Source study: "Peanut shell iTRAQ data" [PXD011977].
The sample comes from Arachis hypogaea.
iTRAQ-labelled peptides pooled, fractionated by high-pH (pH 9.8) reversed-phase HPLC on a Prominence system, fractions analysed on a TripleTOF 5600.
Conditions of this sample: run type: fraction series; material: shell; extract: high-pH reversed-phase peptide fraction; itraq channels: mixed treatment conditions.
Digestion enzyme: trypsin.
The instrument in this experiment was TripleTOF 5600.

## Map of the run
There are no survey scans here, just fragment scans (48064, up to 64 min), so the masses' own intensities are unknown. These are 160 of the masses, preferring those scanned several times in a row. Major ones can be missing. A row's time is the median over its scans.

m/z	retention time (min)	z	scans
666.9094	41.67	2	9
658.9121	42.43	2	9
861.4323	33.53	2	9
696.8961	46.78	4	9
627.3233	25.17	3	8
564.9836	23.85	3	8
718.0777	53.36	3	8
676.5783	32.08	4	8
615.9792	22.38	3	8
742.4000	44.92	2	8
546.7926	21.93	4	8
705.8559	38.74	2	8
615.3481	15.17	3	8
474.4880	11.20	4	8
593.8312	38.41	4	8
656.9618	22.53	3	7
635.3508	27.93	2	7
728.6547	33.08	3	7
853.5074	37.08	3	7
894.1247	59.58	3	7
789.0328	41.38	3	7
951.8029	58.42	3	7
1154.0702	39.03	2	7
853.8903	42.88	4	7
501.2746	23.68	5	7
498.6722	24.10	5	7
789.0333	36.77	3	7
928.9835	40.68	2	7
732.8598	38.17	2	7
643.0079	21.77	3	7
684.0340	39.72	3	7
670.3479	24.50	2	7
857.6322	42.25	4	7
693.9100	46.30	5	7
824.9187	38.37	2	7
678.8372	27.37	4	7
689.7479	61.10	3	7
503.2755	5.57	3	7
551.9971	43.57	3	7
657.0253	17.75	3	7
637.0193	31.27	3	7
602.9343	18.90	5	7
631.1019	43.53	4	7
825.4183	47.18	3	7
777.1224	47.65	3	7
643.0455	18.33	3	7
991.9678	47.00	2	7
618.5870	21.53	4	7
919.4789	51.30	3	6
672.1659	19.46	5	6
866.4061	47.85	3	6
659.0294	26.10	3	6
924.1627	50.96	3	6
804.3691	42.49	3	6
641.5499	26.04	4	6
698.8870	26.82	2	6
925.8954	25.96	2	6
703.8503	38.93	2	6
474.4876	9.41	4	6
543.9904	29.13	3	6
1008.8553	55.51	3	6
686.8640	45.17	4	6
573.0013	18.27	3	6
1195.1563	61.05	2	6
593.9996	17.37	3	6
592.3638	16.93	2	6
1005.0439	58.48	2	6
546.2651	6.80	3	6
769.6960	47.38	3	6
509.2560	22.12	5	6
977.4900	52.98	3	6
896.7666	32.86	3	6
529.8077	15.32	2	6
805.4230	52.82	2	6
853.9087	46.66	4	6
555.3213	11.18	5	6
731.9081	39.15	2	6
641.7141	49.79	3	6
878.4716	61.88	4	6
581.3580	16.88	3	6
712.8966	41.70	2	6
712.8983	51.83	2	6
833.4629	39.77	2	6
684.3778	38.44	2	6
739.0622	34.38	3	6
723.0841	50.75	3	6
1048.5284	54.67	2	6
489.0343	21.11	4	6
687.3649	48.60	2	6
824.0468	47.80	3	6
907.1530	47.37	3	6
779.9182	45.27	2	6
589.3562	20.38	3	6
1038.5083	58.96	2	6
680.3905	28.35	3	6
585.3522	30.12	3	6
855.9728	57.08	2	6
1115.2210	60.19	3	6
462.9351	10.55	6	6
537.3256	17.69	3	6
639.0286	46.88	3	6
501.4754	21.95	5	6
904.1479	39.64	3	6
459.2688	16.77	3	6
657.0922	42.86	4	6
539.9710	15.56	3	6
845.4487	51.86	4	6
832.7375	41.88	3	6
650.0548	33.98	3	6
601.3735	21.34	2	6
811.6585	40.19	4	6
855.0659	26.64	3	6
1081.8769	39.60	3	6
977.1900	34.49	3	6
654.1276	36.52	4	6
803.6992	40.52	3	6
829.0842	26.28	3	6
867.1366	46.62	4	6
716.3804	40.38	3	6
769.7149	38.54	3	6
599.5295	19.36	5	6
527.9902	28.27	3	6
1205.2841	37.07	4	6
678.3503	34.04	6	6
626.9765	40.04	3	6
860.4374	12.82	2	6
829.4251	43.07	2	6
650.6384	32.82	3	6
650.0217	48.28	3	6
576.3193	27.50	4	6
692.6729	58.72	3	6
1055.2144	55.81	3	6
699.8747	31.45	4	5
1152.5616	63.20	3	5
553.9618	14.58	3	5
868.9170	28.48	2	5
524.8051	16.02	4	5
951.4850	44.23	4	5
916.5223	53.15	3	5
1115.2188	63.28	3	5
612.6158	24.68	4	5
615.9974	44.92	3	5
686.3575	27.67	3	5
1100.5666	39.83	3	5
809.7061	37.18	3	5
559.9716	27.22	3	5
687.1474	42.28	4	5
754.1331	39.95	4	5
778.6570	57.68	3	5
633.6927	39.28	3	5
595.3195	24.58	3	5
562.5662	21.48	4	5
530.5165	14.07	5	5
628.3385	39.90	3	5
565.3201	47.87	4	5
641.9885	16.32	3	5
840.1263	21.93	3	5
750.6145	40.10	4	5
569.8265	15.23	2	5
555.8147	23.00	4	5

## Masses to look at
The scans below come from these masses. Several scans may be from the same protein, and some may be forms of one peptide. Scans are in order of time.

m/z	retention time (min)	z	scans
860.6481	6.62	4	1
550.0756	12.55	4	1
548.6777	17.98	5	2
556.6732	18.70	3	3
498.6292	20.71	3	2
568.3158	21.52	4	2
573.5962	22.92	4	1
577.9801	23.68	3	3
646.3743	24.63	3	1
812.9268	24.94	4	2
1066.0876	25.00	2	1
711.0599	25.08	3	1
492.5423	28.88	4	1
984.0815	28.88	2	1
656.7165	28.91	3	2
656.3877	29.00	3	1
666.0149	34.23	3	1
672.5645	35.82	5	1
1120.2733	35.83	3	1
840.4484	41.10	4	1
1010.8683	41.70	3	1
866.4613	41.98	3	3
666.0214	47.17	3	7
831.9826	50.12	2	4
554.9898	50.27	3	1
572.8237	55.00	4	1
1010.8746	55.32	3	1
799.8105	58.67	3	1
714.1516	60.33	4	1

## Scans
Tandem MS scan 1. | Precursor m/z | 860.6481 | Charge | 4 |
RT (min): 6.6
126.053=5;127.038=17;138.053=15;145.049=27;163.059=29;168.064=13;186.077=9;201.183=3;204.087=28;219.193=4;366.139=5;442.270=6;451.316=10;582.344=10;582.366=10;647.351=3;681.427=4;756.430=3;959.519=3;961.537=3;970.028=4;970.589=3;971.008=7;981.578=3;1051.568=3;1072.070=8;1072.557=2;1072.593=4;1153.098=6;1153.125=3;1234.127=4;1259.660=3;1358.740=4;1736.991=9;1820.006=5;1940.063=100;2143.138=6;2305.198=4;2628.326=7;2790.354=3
Call: [+304.2054]-HSN[+1702.5813]ITAQVMK[+304.2054]
Estimated probability: 90%
Protein: Kynurenine formamidase (DS421_19g672790, A0A6B9VGW6)
Peak labels:
m/z 1940.06: Y1
m/z 204.09: oxonium HexNAc
m/z 138.05: oxonium HexNAc fragment
m/z 168.06: oxonium HexNAc-2H2O
m/z 582.37: y2
m/z 451.32: y1
m/z 1736.99: Y0
m/z 186.08: oxonium HexNAc-H2O
m/z 1072.07: Y2++
m/z 1153.10: Y3++
m/z 2143.14: Y2
m/z 442.27: b1
m/z 366.14: oxonium HexHexNAc
m/z 1234.13: Y4++
m/z 681.43: y3
m/z 2305.20: Y3
m/z 981.58: y6
m/z 756.43: b4
m/z 647.35: Y1+++

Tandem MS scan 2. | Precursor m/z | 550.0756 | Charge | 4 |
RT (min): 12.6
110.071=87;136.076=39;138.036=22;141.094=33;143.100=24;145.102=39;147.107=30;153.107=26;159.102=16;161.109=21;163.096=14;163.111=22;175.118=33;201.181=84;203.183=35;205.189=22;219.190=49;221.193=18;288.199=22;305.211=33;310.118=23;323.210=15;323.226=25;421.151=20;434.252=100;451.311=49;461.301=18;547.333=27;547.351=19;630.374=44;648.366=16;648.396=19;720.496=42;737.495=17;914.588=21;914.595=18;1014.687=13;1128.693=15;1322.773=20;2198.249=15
Call: [+304.2054]-EITVQGHDVPK[+304.2054]PIR
Estimated probability: 99%
Protein: RNA helicase (Ahy_A01g002163, A0A445EQ70)
Peak labels:
m/z 434.25: b1
m/z 110.07: immonium H
m/z 630.37: b3-H2O
m/z 305.21: whole tag
m/z 175.12: y1
m/z 547.33: b2
m/z 288.20: y2
m/z 1322.77: y9
m/z 914.60: y5
m/z 1128.69: y7

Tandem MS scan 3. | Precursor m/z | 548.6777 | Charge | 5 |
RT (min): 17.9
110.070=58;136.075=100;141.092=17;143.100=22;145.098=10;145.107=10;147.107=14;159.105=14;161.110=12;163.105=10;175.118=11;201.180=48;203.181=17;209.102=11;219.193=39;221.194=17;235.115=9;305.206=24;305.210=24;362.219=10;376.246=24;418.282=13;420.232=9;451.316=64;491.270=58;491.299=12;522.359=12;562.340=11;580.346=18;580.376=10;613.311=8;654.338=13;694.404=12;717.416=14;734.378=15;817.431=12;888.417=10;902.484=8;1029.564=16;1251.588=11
Call: [+304.2054]-ADYYAHPEHYNPIFHEK[+304.2054]
Estimated probability: 90%
Protein: Uncharacterized protein (Ahy_A01g001768, A0A445EPD7)
Peak labels:
m/z 136.08: immonium Y
m/z 451.32: y1
m/z 491.27: b2
m/z 110.07: immonium H
m/z 305.21: whole tag
m/z 376.25: b1
m/z 717.42: y3
m/z 654.34: b3
m/z 209.10: int AH
m/z 1251.59: b8

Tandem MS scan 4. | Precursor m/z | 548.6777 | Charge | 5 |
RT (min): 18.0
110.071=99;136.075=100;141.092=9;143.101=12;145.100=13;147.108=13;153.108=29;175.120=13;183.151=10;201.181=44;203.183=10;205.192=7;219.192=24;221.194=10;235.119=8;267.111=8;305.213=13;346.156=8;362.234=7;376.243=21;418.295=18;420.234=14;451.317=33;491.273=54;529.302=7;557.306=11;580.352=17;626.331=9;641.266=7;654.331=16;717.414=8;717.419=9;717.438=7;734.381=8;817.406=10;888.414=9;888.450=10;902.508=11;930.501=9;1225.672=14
Same precursor as scan 3 and at about the same time. Shared peaks include scan 3's b1, b2, b3, y1 and y3.
Call: [+304.2054]-ADYYAHPEHYNPIFHEK[+304.2054]
Estimated probability: 99%
Protein: Uncharacterized protein (Ahy_A01g001768, A0A445EPD7)
Peak labels:
m/z 136.08: immonium Y
m/z 110.07: immonium H
m/z 491.27: b2
m/z 451.32: y1
m/z 376.24: b1
m/z 580.35: y2
m/z 654.33: b3
m/z 305.21: whole tag
m/z 888.45: b5
m/z 817.41: b4
m/z 717.42: y3
m/z 626.33: a3
m/z 235.12: int HP
m/z 529.30: y6-NH3++
m/z 641.27: int PEHYN

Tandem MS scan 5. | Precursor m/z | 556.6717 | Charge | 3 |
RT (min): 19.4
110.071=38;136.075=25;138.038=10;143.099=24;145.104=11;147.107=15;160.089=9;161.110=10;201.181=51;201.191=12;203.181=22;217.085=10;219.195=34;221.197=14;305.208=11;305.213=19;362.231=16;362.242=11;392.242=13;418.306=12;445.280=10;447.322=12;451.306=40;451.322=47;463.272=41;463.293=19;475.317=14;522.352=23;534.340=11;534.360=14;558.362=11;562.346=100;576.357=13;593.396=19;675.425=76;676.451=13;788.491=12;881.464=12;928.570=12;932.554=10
Call: [+304.2054]-SAVILASEAAK[+304.2054]
Estimated probability: 99%
Protein: Band 7 domain-containing protein (Ahy_B02g057434, A0A445ABT8)
Peak labels:
m/z 562.35: b3
m/z 675.43: b4
m/z 451.32: y1
m/z 463.27: b2
m/z 522.35: y2
m/z 305.21: whole tag
m/z 593.40: y3
m/z 534.36: a3
m/z 392.24: b1
m/z 576.36: y3-NH3
m/z 928.57: b7-H2O

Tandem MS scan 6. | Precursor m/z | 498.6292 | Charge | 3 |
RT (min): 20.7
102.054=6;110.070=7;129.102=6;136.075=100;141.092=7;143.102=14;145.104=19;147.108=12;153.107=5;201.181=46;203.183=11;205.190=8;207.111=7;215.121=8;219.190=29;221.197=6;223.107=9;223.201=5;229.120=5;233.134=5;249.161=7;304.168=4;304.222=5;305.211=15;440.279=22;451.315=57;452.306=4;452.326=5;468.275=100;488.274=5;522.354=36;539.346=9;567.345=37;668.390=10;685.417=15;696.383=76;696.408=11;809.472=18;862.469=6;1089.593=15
Call: [+304.2054]-YVELYAK[+304.2054]
Estimated probability: 99%
Protein: L-ascorbate peroxidase (Ahy_A03g016422, A0A445A8F3)
Peak labels:
m/z 136.08: immonium Y
m/z 468.28: b1
m/z 696.38: b3
m/z 451.32: y1
m/z 567.35: b2
m/z 522.35: y2
m/z 440.28: a1
m/z 809.47: b4
m/z 305.21: whole tag
m/z 685.42: y3
m/z 668.39: a3
m/z 539.35: a2
m/z 102.05: immonium E
m/z 229.12: int VE

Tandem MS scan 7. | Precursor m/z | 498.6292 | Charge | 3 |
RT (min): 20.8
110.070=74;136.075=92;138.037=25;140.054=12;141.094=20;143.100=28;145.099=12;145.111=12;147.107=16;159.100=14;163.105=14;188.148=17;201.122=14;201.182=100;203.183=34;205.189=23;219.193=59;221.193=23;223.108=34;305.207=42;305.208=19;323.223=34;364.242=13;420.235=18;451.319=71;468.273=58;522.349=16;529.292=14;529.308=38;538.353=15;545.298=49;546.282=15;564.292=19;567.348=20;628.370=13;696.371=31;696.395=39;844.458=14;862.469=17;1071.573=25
The same precursor as scan 6 and at about the same time. Recurring here: scan 6's b1, b2, b3, y1 and y2.
Call: [+304.2054]-YVELYAK[+304.2054]
Estimated probability: 98%
Protein: L-ascorbate peroxidase (Ahy_A03g016422, A0A445A8F3)
Peak labels:
m/z 136.08: immonium Y
m/z 451.32: y1
m/z 468.27: b1
m/z 696.40: b3
m/z 567.35: b2
m/z 522.35: y2

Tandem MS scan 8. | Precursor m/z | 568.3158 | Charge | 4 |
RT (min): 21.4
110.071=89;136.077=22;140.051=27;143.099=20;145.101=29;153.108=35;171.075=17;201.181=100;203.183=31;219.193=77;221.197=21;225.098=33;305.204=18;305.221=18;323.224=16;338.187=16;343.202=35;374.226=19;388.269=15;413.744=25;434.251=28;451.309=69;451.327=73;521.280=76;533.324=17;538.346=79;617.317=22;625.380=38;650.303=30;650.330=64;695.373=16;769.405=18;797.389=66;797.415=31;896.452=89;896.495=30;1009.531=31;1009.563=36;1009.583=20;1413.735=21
Call: [+304.2054]-TDEFVIHSPTLTSSK[+304.2054]
Estimated probability: 99%
Protein: Acyl-coenzyme A oxidase (Ahy_A01g002915, A0A445ES50)
Peak labels:
m/z 896.45: b5
m/z 110.07: immonium H
m/z 538.35: y2
m/z 521.28: b2
m/z 451.33: y1
m/z 797.39: b4
m/z 650.33: b3
m/z 625.38: y3
m/z 1009.56: b6
m/z 225.10: int HS
m/z 617.32: b8++
m/z 1413.74: b10-H2O

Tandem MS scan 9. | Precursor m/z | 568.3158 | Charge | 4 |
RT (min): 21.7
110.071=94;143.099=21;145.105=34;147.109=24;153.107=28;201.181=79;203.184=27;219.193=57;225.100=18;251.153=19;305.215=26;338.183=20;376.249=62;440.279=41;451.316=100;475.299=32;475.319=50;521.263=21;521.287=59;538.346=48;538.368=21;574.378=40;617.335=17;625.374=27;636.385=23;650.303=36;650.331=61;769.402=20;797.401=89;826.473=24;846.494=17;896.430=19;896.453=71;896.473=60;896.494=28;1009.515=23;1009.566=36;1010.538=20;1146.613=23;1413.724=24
Same precursor as scan 8 and at about the same time. Recurring here: scan 8's b2, b3, b4, b6, y1, y2 and y3.
Call: [+304.2054]-TDEFVIHSPTLTSSK[+304.2054]
Estimated probability: 99%
Protein: Acyl-coenzyme A oxidase (Ahy_A01g002915, A0A445ES50)
Peak labels:
m/z 451.32: y1
m/z 110.07: immonium H
m/z 797.40: b4
m/z 650.33: b3
m/z 896.47: b5
m/z 521.29: b2
m/z 538.35: y2
m/z 1009.57: b6
m/z 625.37: y3
m/z 305.22: whole tag
m/z 1413.72: b10-H2O
m/z 1146.61: b7
m/z 769.40: a4
m/z 338.18: int IHS
m/z 251.15: int IH
m/z 225.10: int HS
m/z 617.34: b8++

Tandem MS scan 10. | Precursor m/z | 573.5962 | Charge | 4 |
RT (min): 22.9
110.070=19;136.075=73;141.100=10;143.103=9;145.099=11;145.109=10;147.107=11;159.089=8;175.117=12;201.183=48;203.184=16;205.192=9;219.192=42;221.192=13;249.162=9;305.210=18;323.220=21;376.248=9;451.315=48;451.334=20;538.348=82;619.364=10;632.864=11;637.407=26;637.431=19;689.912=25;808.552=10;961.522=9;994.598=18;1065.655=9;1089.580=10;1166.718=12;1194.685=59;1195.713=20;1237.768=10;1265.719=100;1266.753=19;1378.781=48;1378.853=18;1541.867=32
Call: [+304.2054]-AK[+304.2054]GEAEAIYLVSK[+304.2054]
Estimated probability: 99%
Protein: Band 7 domain-containing protein (Ahy_B02g057434, A0A445ABT8)
Peak labels:
m/z 1265.72: b7
m/z 538.35: y2
m/z 136.08: immonium Y
m/z 1194.69: b6
m/z 1378.78: b8
m/z 451.32: y1
m/z 1541.87: b9
m/z 637.41: y3
m/z 689.91: b8++
m/z 305.21: whole tag
m/z 994.60: b4
m/z 808.55: b2
m/z 619.36: int K[+304.2054]GE
m/z 376.25: b1
m/z 1065.66: b5

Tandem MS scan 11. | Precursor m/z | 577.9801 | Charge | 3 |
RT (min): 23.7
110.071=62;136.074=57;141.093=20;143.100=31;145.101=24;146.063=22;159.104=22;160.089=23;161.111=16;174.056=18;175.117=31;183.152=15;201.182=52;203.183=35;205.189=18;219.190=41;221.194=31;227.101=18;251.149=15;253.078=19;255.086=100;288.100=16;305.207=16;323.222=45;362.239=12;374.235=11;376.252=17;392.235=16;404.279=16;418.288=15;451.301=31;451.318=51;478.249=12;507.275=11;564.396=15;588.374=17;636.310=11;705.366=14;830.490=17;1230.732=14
Call: [+42.0106]-MNVDGELPNIK[+304.2054]R
Estimated probability: 25%
Lower-ranked matches: [+304.2054]-SQAQSSSDSVK[+304.2054] 10%
Different peptides fit this precursor.
Protein: Signal recognition particle 19 kDa protein (Ahy_B01g056470, A0A445AYY7), if the peptide is right
Peak labels (best match):
m/z 175.12: y1
m/z 146.06: a1
m/z 174.06: b1
m/z 288.10: b2
m/z 1230.73: y8

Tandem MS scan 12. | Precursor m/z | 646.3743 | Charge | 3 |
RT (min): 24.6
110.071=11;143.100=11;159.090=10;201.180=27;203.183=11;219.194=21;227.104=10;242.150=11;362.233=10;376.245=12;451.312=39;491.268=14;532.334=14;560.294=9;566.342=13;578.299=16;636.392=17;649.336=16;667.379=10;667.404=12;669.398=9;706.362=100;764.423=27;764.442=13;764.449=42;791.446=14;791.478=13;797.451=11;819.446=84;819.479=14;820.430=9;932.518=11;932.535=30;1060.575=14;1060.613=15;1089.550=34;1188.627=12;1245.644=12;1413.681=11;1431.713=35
Call: [+304.2054]-GESAGLLQLPTDK[+304.2054]
Estimated probability: 99%
Protein: L-ascorbate peroxidase (Ahy_A03g016422, A0A445A8F3)
Peak labels:
m/z 706.36: b5
m/z 819.45: b6
m/z 451.31: y1
m/z 932.54: b7
m/z 636.39: y9-NH3++
m/z 578.30: b3
m/z 649.34: b4
m/z 491.27: b2
m/z 1060.58: b8
m/z 791.45: a6
m/z 764.44: y4
m/z 566.34: y2
m/z 667.40: y3
m/z 242.15: int LQ
m/z 362.23: b1
m/z 560.29: b3-H2O
Looks chimeric with: [+304.2054]-AVGHAGYEVGADVSGVVAGGAK[+304.2054]/4 at m/z 645.60, with b3 532.33, b4 669.40, b6 797.45, b8 1089.55, b9 1188.63, b10 1245.64, b12 1431.71

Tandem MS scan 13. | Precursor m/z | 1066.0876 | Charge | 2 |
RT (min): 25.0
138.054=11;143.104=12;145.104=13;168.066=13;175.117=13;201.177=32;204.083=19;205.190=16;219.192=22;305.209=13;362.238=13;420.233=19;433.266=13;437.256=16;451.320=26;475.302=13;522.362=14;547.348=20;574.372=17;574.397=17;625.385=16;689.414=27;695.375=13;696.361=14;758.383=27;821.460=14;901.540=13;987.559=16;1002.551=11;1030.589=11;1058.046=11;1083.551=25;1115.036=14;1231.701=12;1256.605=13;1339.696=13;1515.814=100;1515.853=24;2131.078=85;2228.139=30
Call: [+304.2054]-GLVDAQNVEYLSSK[+304.2054]
Estimated probability: 99%
Protein: glucan endo-1,3-beta-D-glucosidase (Ahy_B01g051717, A0A445AMW3)
Peak labels:
m/z 689.41: b4
m/z 451.32: y1
m/z 574.40: b3
m/z 625.39: y3
m/z 901.54: y5
m/z 362.24: b1
m/z 1002.55: b7
m/z 1030.59: y6

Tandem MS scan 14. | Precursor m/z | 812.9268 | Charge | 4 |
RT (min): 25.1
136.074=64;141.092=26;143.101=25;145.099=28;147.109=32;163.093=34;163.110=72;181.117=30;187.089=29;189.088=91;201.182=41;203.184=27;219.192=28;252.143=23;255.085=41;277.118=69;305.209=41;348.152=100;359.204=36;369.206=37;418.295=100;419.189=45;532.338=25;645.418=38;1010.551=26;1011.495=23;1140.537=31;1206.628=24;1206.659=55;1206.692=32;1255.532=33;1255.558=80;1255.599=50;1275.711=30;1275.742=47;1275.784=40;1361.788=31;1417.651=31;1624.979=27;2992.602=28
Call: no reliable match

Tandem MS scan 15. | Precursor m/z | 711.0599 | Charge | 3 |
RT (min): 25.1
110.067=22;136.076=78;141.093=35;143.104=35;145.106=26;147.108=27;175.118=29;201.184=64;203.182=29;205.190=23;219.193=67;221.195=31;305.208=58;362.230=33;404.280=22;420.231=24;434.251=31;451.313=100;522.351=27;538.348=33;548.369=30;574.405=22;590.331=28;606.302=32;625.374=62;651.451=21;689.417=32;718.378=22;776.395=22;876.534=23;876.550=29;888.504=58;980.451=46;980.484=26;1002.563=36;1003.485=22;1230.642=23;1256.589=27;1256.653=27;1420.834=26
The same neutral mass as scan 13, in a different charge state and at about the same time. Shared peaks include scan 13's b1, b4, b7, y1 and y3.
Call: [+304.2054]-GLVDAQNVEYLSSK[+304.2054]
Estimated probability: 99%
Protein: glucan endo-1,3-beta-D-glucosidase (Ahy_B01g051717, A0A445AMW3)
Peak labels:
m/z 451.31: y1
m/z 136.08: immonium Y
m/z 625.37: y3
m/z 305.21: whole tag
m/z 888.50: b6
m/z 1002.56: b7
m/z 538.35: y2
m/z 362.23: b1
m/z 689.42: b4
m/z 1230.64: b9

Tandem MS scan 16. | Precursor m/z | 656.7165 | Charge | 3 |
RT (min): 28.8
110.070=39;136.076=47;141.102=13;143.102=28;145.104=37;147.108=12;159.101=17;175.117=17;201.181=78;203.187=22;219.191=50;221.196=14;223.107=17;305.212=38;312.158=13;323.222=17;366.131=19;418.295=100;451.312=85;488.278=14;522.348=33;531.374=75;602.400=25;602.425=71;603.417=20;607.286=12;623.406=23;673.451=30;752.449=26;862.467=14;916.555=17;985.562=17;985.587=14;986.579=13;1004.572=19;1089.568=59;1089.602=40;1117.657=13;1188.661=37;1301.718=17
Call: [+304.2054]-LIAAQDSLVETAK[+304.2054] isolated at M+1
Estimated probability: 55%
Lower-ranked matches: [+304.2054]-LIAAQ[+0.9840]DSLVETAK[+304.2054] 20%
The 1 Da shift has two readings: isotope or deamidation.
Protein: AP complex subunit sigma (Ahy_A06g029061, A0A444YQS0), if the peptide is right
Peak labels (best match):
m/z 418.30: b1
m/z 451.31: y1
m/z 531.37: b2
m/z 602.43: b3
m/z 305.21: whole tag
m/z 522.35: y2
m/z 673.45: b4
m/z 752.45: y4
m/z 623.41: y3
m/z 985.56: b7-H2O
m/z 916.56: b6

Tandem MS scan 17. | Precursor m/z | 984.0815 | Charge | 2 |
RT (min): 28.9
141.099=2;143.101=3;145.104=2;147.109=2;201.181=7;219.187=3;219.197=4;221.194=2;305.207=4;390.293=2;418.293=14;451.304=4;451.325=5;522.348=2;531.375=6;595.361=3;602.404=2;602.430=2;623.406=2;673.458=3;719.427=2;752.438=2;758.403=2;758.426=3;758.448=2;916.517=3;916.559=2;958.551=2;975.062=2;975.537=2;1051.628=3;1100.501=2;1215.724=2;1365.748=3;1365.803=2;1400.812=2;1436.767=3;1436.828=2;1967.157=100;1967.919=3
Call: [+304.2054]-LIAAQDSLVETAK[+304.2054]
Estimated probability: 99%
Protein: AP complex subunit sigma (Ahy_A06g029061, A0A444YQS0)
Peak labels:
m/z 1967.16: prec
m/z 418.29: b1
m/z 531.38: b2
m/z 451.33: y1
m/z 673.46: b4
m/z 1436.77: y11
m/z 1365.75: y10
m/z 1051.63: y7
m/z 1215.72: b9
m/z 623.41: y3
m/z 975.06: prec-H2O++
m/z 752.44: y4
m/z 602.43: b3
m/z 522.35: y2

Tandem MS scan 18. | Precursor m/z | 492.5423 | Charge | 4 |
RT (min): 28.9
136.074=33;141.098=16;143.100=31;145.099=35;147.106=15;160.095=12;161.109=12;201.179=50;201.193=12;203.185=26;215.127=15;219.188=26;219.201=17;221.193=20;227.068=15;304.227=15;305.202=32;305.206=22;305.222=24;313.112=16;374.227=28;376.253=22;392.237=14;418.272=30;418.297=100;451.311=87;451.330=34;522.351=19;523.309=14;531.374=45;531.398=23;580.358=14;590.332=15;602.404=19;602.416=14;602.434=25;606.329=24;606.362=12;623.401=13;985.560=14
Same neutral mass as scan 17, in a different charge state and at about the same time. Recurring here: scan 17's b1, b2, b3, y2 and y3.
Call: [+304.2054]-LIAAQDSLVETAK[+304.2054]
Estimated probability: 99%
Protein: AP complex subunit sigma (Ahy_A06g029061, A0A444YQS0)
Peak labels:
m/z 418.30: b1
m/z 451.31: y1
m/z 531.37: b2
m/z 522.35: y2
m/z 985.56: b7-H2O
m/z 602.42: b3
m/z 623.40: y3
m/z 606.36: y3-NH3

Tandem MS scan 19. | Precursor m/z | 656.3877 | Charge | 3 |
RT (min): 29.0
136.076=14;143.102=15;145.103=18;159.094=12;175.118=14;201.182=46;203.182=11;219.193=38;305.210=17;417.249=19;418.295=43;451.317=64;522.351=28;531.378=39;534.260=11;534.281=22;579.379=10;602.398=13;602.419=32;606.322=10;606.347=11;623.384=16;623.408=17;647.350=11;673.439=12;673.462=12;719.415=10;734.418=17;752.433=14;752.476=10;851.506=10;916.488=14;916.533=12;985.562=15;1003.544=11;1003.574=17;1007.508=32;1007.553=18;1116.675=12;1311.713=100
The same neutral mass as scan 18, at another charge and at about the same time. Shared peaks include that scan's b1, b2, b3, y1, y2 and y3.
Call: [+304.2054]-LIAAQDSLVETAK[+304.2054]
Estimated probability: 99%
Protein: AP complex subunit sigma (Ahy_A06g029061, A0A444YQS0)
Peak labels:
m/z 451.32: y1
m/z 418.30: b1
m/z 531.38: b2
m/z 602.42: b3
m/z 522.35: y2
m/z 417.25: y5-H2O++
m/z 1003.57: b7
m/z 305.21: whole tag
m/z 623.41: y3
m/z 985.56: b7-H2O
m/z 752.43: y4
m/z 916.53: b6
m/z 1116.68: b8
m/z 673.46: b4
m/z 851.51: y5

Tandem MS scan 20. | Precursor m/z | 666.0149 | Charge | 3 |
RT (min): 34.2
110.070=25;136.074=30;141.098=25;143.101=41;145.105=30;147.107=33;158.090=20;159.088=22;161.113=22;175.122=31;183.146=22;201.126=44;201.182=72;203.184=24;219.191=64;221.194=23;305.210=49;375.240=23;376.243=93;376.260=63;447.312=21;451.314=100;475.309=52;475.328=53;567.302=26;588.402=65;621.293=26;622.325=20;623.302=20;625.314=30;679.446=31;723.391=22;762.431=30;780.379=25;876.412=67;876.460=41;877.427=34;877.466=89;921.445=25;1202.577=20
Call: not identified

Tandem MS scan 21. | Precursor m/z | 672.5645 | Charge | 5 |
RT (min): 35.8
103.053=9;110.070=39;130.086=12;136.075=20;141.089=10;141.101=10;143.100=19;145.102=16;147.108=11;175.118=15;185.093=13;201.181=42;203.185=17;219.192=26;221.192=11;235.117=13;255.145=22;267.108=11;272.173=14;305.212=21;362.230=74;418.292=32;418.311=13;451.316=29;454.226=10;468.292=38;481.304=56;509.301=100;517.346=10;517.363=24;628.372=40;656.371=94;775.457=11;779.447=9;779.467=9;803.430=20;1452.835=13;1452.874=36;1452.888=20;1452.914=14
Call: [+304.2054]-GFFFTTSGGLSSFEHPLNEVK[+304.2054]PVPR
Estimated probability: 90%
Protein: Stem-specific protein (Ahy_B09g100169, A0A444XX06)
Peak labels:
m/z 509.30: b2
m/z 656.37: b3
m/z 362.23: b1
m/z 481.30: a2
m/z 628.37: a3
m/z 110.07: immonium H
m/z 468.29: y4
m/z 255.15: y2-NH3
m/z 305.21: whole tag
m/z 1452.89: y10
m/z 803.43: b4
m/z 175.12: y1
m/z 272.17: y2
m/z 235.12: int HP
m/z 775.46: int NEVK[+304.2054]
m/z 267.11: int EH
m/z 454.23: int PLNE

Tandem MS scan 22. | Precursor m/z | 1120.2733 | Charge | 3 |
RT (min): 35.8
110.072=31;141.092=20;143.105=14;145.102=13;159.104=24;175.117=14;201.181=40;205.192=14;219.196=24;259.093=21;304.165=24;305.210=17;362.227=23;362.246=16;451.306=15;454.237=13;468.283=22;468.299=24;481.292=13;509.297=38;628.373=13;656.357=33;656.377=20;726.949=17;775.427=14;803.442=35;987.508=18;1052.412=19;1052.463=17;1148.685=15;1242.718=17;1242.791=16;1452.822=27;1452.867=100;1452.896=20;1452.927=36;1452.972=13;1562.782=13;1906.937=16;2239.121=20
The same neutral mass as scan 21, at another charge and at about the same time. Shared peaks include that scan's b2, b3, b4, y1, y4 and y10.
Call: [+304.2054]-GFFFTTSGGLSSFEHPLNEVK[+304.2054]PVPR
Estimated probability: 90%
Protein: Stem-specific protein (Ahy_B09g100169, A0A444XX06)
Peak labels:
m/z 509.30: b2
m/z 803.44: b4
m/z 110.07: immonium H
m/z 468.30: y4
m/z 1452.90: y10
m/z 656.38: b3
m/z 987.51: b6-H2O
m/z 726.95: y10++
m/z 1906.94: b15
m/z 175.12: y1
m/z 628.37: a3

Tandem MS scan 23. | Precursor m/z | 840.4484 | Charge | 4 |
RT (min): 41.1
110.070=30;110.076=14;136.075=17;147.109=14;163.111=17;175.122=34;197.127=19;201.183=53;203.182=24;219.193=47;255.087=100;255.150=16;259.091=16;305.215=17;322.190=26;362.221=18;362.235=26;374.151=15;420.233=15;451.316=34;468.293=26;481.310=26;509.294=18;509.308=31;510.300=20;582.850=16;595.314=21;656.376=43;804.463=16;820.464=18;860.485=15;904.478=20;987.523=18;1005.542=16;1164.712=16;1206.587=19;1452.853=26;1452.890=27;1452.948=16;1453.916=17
Same neutral mass as scan 21, at another charge, but 5 min later. Recurring here: that scan's b1, b2, b3, y1, y4 and y10.
Call: [+304.2054]-GFFFTTSGGLSSFEHPLNEVK[+304.2054]PVPR
Estimated probability: 90%
Protein: Stem-specific protein (Ahy_B09g100169, A0A444XX06)
Peak labels:
m/z 656.38: b3
m/z 175.12: y1
m/z 509.31: b2
m/z 110.07: immonium H
m/z 1452.89: y10
m/z 362.24: b1
m/z 481.31: a2
m/z 468.29: y4
m/z 904.48: b5
m/z 1206.59: b9
m/z 987.52: b6-H2O
m/z 305.22: whole tag
m/z 1005.54: b6

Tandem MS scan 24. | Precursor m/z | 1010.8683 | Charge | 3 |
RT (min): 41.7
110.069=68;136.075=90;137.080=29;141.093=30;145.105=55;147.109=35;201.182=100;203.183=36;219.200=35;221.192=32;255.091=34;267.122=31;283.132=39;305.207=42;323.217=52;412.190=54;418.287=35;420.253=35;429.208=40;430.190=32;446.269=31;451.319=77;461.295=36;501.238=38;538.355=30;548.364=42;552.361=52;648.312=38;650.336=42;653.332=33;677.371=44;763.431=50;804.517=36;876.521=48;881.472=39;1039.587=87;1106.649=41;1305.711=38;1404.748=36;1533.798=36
Call: [+304.2054]-DMVLLYHEVEVEYPESQITK[+304.2054]
Estimated probability: 99%
Protein: Uncharacterized protein (Ahy_A01g001768, A0A445EPD7)
Peak labels:
m/z 136.08: immonium Y
m/z 1039.59: b6
m/z 451.32: y1
m/z 110.07: immonium H
m/z 552.36: y2
m/z 763.43: b4
m/z 876.52: b5
m/z 650.34: b3
m/z 1106.65: y7
m/z 881.47: b12++
m/z 1533.80: b10
m/z 1404.75: b9
m/z 653.33: b8++

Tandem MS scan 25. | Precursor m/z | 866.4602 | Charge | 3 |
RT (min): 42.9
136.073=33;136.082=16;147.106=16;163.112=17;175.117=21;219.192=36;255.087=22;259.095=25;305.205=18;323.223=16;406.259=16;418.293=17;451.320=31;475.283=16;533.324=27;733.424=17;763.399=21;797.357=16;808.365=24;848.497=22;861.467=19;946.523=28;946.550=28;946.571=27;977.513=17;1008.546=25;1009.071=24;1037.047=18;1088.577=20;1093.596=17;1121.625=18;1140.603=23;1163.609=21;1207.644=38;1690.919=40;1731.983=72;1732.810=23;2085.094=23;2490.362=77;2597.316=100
Call: unassigned

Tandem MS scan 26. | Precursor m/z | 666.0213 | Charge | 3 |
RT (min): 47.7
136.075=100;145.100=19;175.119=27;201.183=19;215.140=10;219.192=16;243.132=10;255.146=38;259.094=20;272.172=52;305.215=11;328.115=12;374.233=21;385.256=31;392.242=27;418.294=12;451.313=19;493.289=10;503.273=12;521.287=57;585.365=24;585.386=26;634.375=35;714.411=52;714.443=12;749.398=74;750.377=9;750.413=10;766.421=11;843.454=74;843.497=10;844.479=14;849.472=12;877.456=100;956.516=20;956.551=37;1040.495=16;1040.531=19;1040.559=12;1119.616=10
Call: unidentified

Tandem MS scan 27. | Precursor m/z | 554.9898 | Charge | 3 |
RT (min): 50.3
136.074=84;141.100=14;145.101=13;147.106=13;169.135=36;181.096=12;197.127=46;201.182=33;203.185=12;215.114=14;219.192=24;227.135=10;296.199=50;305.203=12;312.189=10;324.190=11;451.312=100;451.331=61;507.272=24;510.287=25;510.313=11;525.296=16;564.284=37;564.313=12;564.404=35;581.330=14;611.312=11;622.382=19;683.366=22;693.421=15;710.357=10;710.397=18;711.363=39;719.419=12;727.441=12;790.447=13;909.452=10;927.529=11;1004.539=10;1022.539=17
Call: [+42.0106]-ALPVVVDAEYLK[+304.2054]
Estimated probability: 90%
Protein: L-ascorbate peroxidase (Ahy_A03g016422, A0A445A8F3)
Peak labels:
m/z 451.31: y1
m/z 136.07: immonium Y
m/z 296.20: a3
m/z 564.40: y2
m/z 510.29: int PVVVD
m/z 710.40: y10-NH3++
m/z 727.44: y3
m/z 324.19: b3
m/z 927.53: y5
m/z 227.14: b2

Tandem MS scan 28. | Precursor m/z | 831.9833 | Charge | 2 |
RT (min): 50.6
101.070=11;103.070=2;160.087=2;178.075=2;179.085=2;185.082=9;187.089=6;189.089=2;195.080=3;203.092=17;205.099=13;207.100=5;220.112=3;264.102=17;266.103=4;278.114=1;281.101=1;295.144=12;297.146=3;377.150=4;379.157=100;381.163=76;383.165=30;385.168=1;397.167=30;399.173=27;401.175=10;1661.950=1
Call: [+42.0106]-ALPVVVDAEYLK[+304.2054]
Estimated probability: 60%
Protein: L-ascorbate peroxidase (Ahy_A03g016422, A0A445A8F3), if the peptide is right
Peak labels: none

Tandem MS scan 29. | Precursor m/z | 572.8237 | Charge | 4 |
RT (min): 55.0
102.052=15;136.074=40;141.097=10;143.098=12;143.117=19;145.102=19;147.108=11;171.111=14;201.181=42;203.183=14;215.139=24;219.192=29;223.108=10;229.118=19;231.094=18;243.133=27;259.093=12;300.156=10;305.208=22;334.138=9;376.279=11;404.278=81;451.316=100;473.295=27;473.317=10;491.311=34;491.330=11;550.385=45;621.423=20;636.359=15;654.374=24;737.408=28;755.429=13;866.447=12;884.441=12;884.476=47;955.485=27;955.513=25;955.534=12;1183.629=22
Call: [+304.2054]-VSYTEAVEILEEAVK[+304.2054]
Estimated probability: 99%
Protein: asparagine--tRNA ligase (Ahy_B05g074639, A0A444YZE4)
Peak labels:
m/z 451.32: y1
m/z 404.28: b1
m/z 884.48: b5
m/z 550.39: y2
m/z 136.07: immonium Y
m/z 491.31: b2
m/z 737.41: b4-H2O
m/z 243.13: int EI
m/z 473.30: b2-H2O
m/z 955.51: b6
m/z 654.37: b3
m/z 215.14: int EI-CO
m/z 1183.63: b8
m/z 621.42: y3
m/z 143.12: int AV-CO
m/z 229.12: int VE
m/z 636.36: b3-H2O
m/z 171.11: int AV
m/z 755.43: b4
m/z 259.09: int EE
m/z 866.45: b5-H2O
m/z 376.28: a1
m/z 300.16: int EAV

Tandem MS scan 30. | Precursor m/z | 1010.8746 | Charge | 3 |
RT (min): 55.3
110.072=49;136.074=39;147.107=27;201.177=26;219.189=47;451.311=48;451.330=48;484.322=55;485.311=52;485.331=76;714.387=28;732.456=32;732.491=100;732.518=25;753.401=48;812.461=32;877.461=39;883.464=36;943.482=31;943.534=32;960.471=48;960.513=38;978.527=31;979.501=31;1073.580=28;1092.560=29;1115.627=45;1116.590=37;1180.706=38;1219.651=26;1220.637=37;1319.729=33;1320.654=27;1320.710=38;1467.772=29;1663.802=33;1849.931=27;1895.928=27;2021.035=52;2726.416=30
Call: [+304.2054]-SFVDEPAFTDLHWGMFIPAIK[+304.2054] isolated at M+1
Estimated probability: 75%
Protein: Acyl-coenzyme A oxidase (Ahy_A01g002915, A0A445ES50), if the peptide is right
Peak labels:
m/z 732.49: y4
m/z 110.07: immonium H
m/z 451.31: y1
m/z 753.40: b4
m/z 1180.71: y8
m/z 1663.80: b12
m/z 979.50: b6
m/z 1849.93: b13

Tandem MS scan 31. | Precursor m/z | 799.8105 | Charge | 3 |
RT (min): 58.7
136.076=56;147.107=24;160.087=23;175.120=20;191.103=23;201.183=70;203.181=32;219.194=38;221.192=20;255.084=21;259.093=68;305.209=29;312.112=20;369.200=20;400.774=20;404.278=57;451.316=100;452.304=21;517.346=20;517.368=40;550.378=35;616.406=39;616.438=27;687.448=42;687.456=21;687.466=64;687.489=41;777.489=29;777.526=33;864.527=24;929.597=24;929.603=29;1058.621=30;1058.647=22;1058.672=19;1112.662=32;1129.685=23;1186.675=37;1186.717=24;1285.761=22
Call: [+304.2054]-VLVALEEAGVFTSGGLVK[+304.2054]
Estimated probability: 99%
Protein: Peroxisome biogenesis protein 22 (Ahy_A08g039645, A0A445BWW0)
Peak labels:
m/z 451.32: y1
m/z 687.47: b4
m/z 404.28: b1
m/z 517.37: b2
m/z 550.38: y2
m/z 777.53: y5
m/z 1112.66: y8
m/z 616.44: b3
m/z 929.60: b6
m/z 1186.72: b9
m/z 1129.69: b8
m/z 1058.65: b7
m/z 1285.76: b10

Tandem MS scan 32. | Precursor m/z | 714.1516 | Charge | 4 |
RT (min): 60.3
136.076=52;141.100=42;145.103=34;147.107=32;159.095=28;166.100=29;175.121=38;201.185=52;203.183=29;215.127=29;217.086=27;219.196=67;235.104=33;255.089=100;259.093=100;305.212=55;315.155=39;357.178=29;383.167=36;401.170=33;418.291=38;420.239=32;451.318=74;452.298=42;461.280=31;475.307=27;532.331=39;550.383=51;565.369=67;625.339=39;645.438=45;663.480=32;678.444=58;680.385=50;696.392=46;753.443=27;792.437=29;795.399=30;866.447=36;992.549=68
Call: [+304.2054]-FLINEALDTIEAAGGSFHLVK[+304.2054]
Estimated probability: 90%
Protein: Uncharacterized protein (Ahy_A01g001768, A0A445EPD7)
Peak labels:
m/z 451.32: y1
m/z 565.37: b2
m/z 678.44: b3
m/z 305.21: whole tag
m/z 550.38: y2
m/z 663.48: y3

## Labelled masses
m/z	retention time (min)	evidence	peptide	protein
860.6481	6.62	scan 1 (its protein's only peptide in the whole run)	[+304.2054]-HSN[+1702.5813]ITAQVMK[+304.2054]	Kynurenine formamidase (A0A6B9VGW6) (rests on one peptide)
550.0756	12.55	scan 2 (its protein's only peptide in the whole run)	[+304.2054]-EITVQGHDVPK[+304.2054]PIR	RNA helicase (A0A445EQ70) (rests on one peptide)
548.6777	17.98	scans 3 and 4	[+304.2054]-ADYYAHPEHYNPIFHEK[+304.2054]	Uncharacterized protein (A0A445EPD7)
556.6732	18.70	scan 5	[+304.2054]-SAVILASEAAK[+304.2054]	Band 7 domain-containing protein (A0A445ABT8)
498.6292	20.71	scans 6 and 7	[+304.2054]-YVELYAK[+304.2054]	L-ascorbate peroxidase (A0A445A8F3)
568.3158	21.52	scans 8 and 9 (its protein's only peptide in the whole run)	[+304.2054]-TDEFVIHSPTLTSSK[+304.2054]	Acyl-coenzyme A oxidase (A0A445ES50) (rests on one peptide)
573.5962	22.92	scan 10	[+304.2054]-AK[+304.2054]GEAEAIYLVSK[+304.2054]	Band 7 domain-containing protein (A0A445ABT8)
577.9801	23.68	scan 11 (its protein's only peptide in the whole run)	[+42.0106]-MNVDGELPNIK[+304.2054]R (only a guess)	Signal recognition particle 19 kDa protein (A0A445AYY7), if the peptide is right (rests on one peptide)
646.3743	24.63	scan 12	[+304.2054]-GESAGLLQLPTDK[+304.2054]	L-ascorbate peroxidase (A0A445A8F3)
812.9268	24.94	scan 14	unlabelled	-
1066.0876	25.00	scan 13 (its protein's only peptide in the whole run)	[+304.2054]-GLVDAQNVEYLSSK[+304.2054]	glucan endo-1,3-beta-D-glucosidase (A0A445AMW3) (rests on one peptide)
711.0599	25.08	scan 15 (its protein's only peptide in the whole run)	[+304.2054]-GLVDAQNVEYLSSK[+304.2054]	glucan endo-1,3-beta-D-glucosidase (A0A445AMW3) (rests on one peptide)
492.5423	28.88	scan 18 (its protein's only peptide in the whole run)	[+304.2054]-LIAAQDSLVETAK[+304.2054]	AP complex subunit sigma (A0A444YQS0) (rests on one peptide)
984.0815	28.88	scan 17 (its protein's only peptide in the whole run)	[+304.2054]-LIAAQDSLVETAK[+304.2054]	AP complex subunit sigma (A0A444YQS0) (rests on one peptide)
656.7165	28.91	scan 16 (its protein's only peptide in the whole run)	[+304.2054]-LIAAQDSLVETAK[+304.2054] isolated at M+1 (uncertain)	AP complex subunit sigma (A0A444YQS0), if the peptide is right (rests on one peptide)
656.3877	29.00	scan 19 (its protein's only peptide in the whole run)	[+304.2054]-LIAAQDSLVETAK[+304.2054]	AP complex subunit sigma (A0A444YQS0) (rests on one peptide)
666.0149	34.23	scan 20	unlabelled	-
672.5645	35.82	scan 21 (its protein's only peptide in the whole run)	[+304.2054]-GFFFTTSGGLSSFEHPLNEVK[+304.2054]PVPR	Stem-specific protein (A0A444XX06) (rests on one peptide)
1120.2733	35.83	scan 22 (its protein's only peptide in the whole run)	[+304.2054]-GFFFTTSGGLSSFEHPLNEVK[+304.2054]PVPR	Stem-specific protein (A0A444XX06) (rests on one peptide)
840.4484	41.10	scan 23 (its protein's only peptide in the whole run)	[+304.2054]-GFFFTTSGGLSSFEHPLNEVK[+304.2054]PVPR	Stem-specific protein (A0A444XX06) (rests on one peptide)
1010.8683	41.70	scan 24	[+304.2054]-DMVLLYHEVEVEYPESQITK[+304.2054]	Uncharacterized protein (A0A445EPD7)
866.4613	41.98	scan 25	unlabelled	-
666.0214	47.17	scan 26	unlabelled	-
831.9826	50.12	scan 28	[+42.0106]-ALPVVVDAEYLK[+304.2054] (uncertain)	L-ascorbate peroxidase (A0A445A8F3), if the peptide is right
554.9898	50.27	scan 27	[+42.0106]-ALPVVVDAEYLK[+304.2054]	L-ascorbate peroxidase (A0A445A8F3)
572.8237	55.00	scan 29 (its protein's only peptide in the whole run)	[+304.2054]-VSYTEAVEILEEAVK[+304.2054]	asparagine--tRNA ligase (A0A444YZE4) (rests on one peptide)
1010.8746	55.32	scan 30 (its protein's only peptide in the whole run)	[+304.2054]-SFVDEPAFTDLHWGMFIPAIK[+304.2054] isolated at M+1 (uncertain)	Acyl-coenzyme A oxidase (A0A445ES50), if the peptide is right (rests on one peptide)
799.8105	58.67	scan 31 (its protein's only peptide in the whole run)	[+304.2054]-VLVALEEAGVFTSGGLVK[+304.2054]	Peroxisome biogenesis protein 22 (A0A445BWW0) (rests on one peptide)
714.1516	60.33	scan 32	[+304.2054]-FLINEALDTIEAAGGSFHLVK[+304.2054]	Uncharacterized protein (A0A445EPD7)

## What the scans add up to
- Scans 3, 4, 24 and 32: 3 peptides of Uncharacterized protein (Ahy_A01g001768, A0A445EPD7). These scans cover residues 339-355, 541-561 and 1043-1062 of its 1136 residues.
- Scans 5 and 10: 2 peptides of Band 7 domain-containing protein (Ahy_B02g057434, A0A445ABT8). These scans cover residues 253-263 and 270-282 of its 395 residues.
- Scans 6, 7, 12 and 27: 3 peptides of L-ascorbate peroxidase (Ahy_A03g016422, A0A445A8F3). These scans cover residues 2-13, 195-207 and 218-224 of its 287 residues. Scan 28 may belong here too.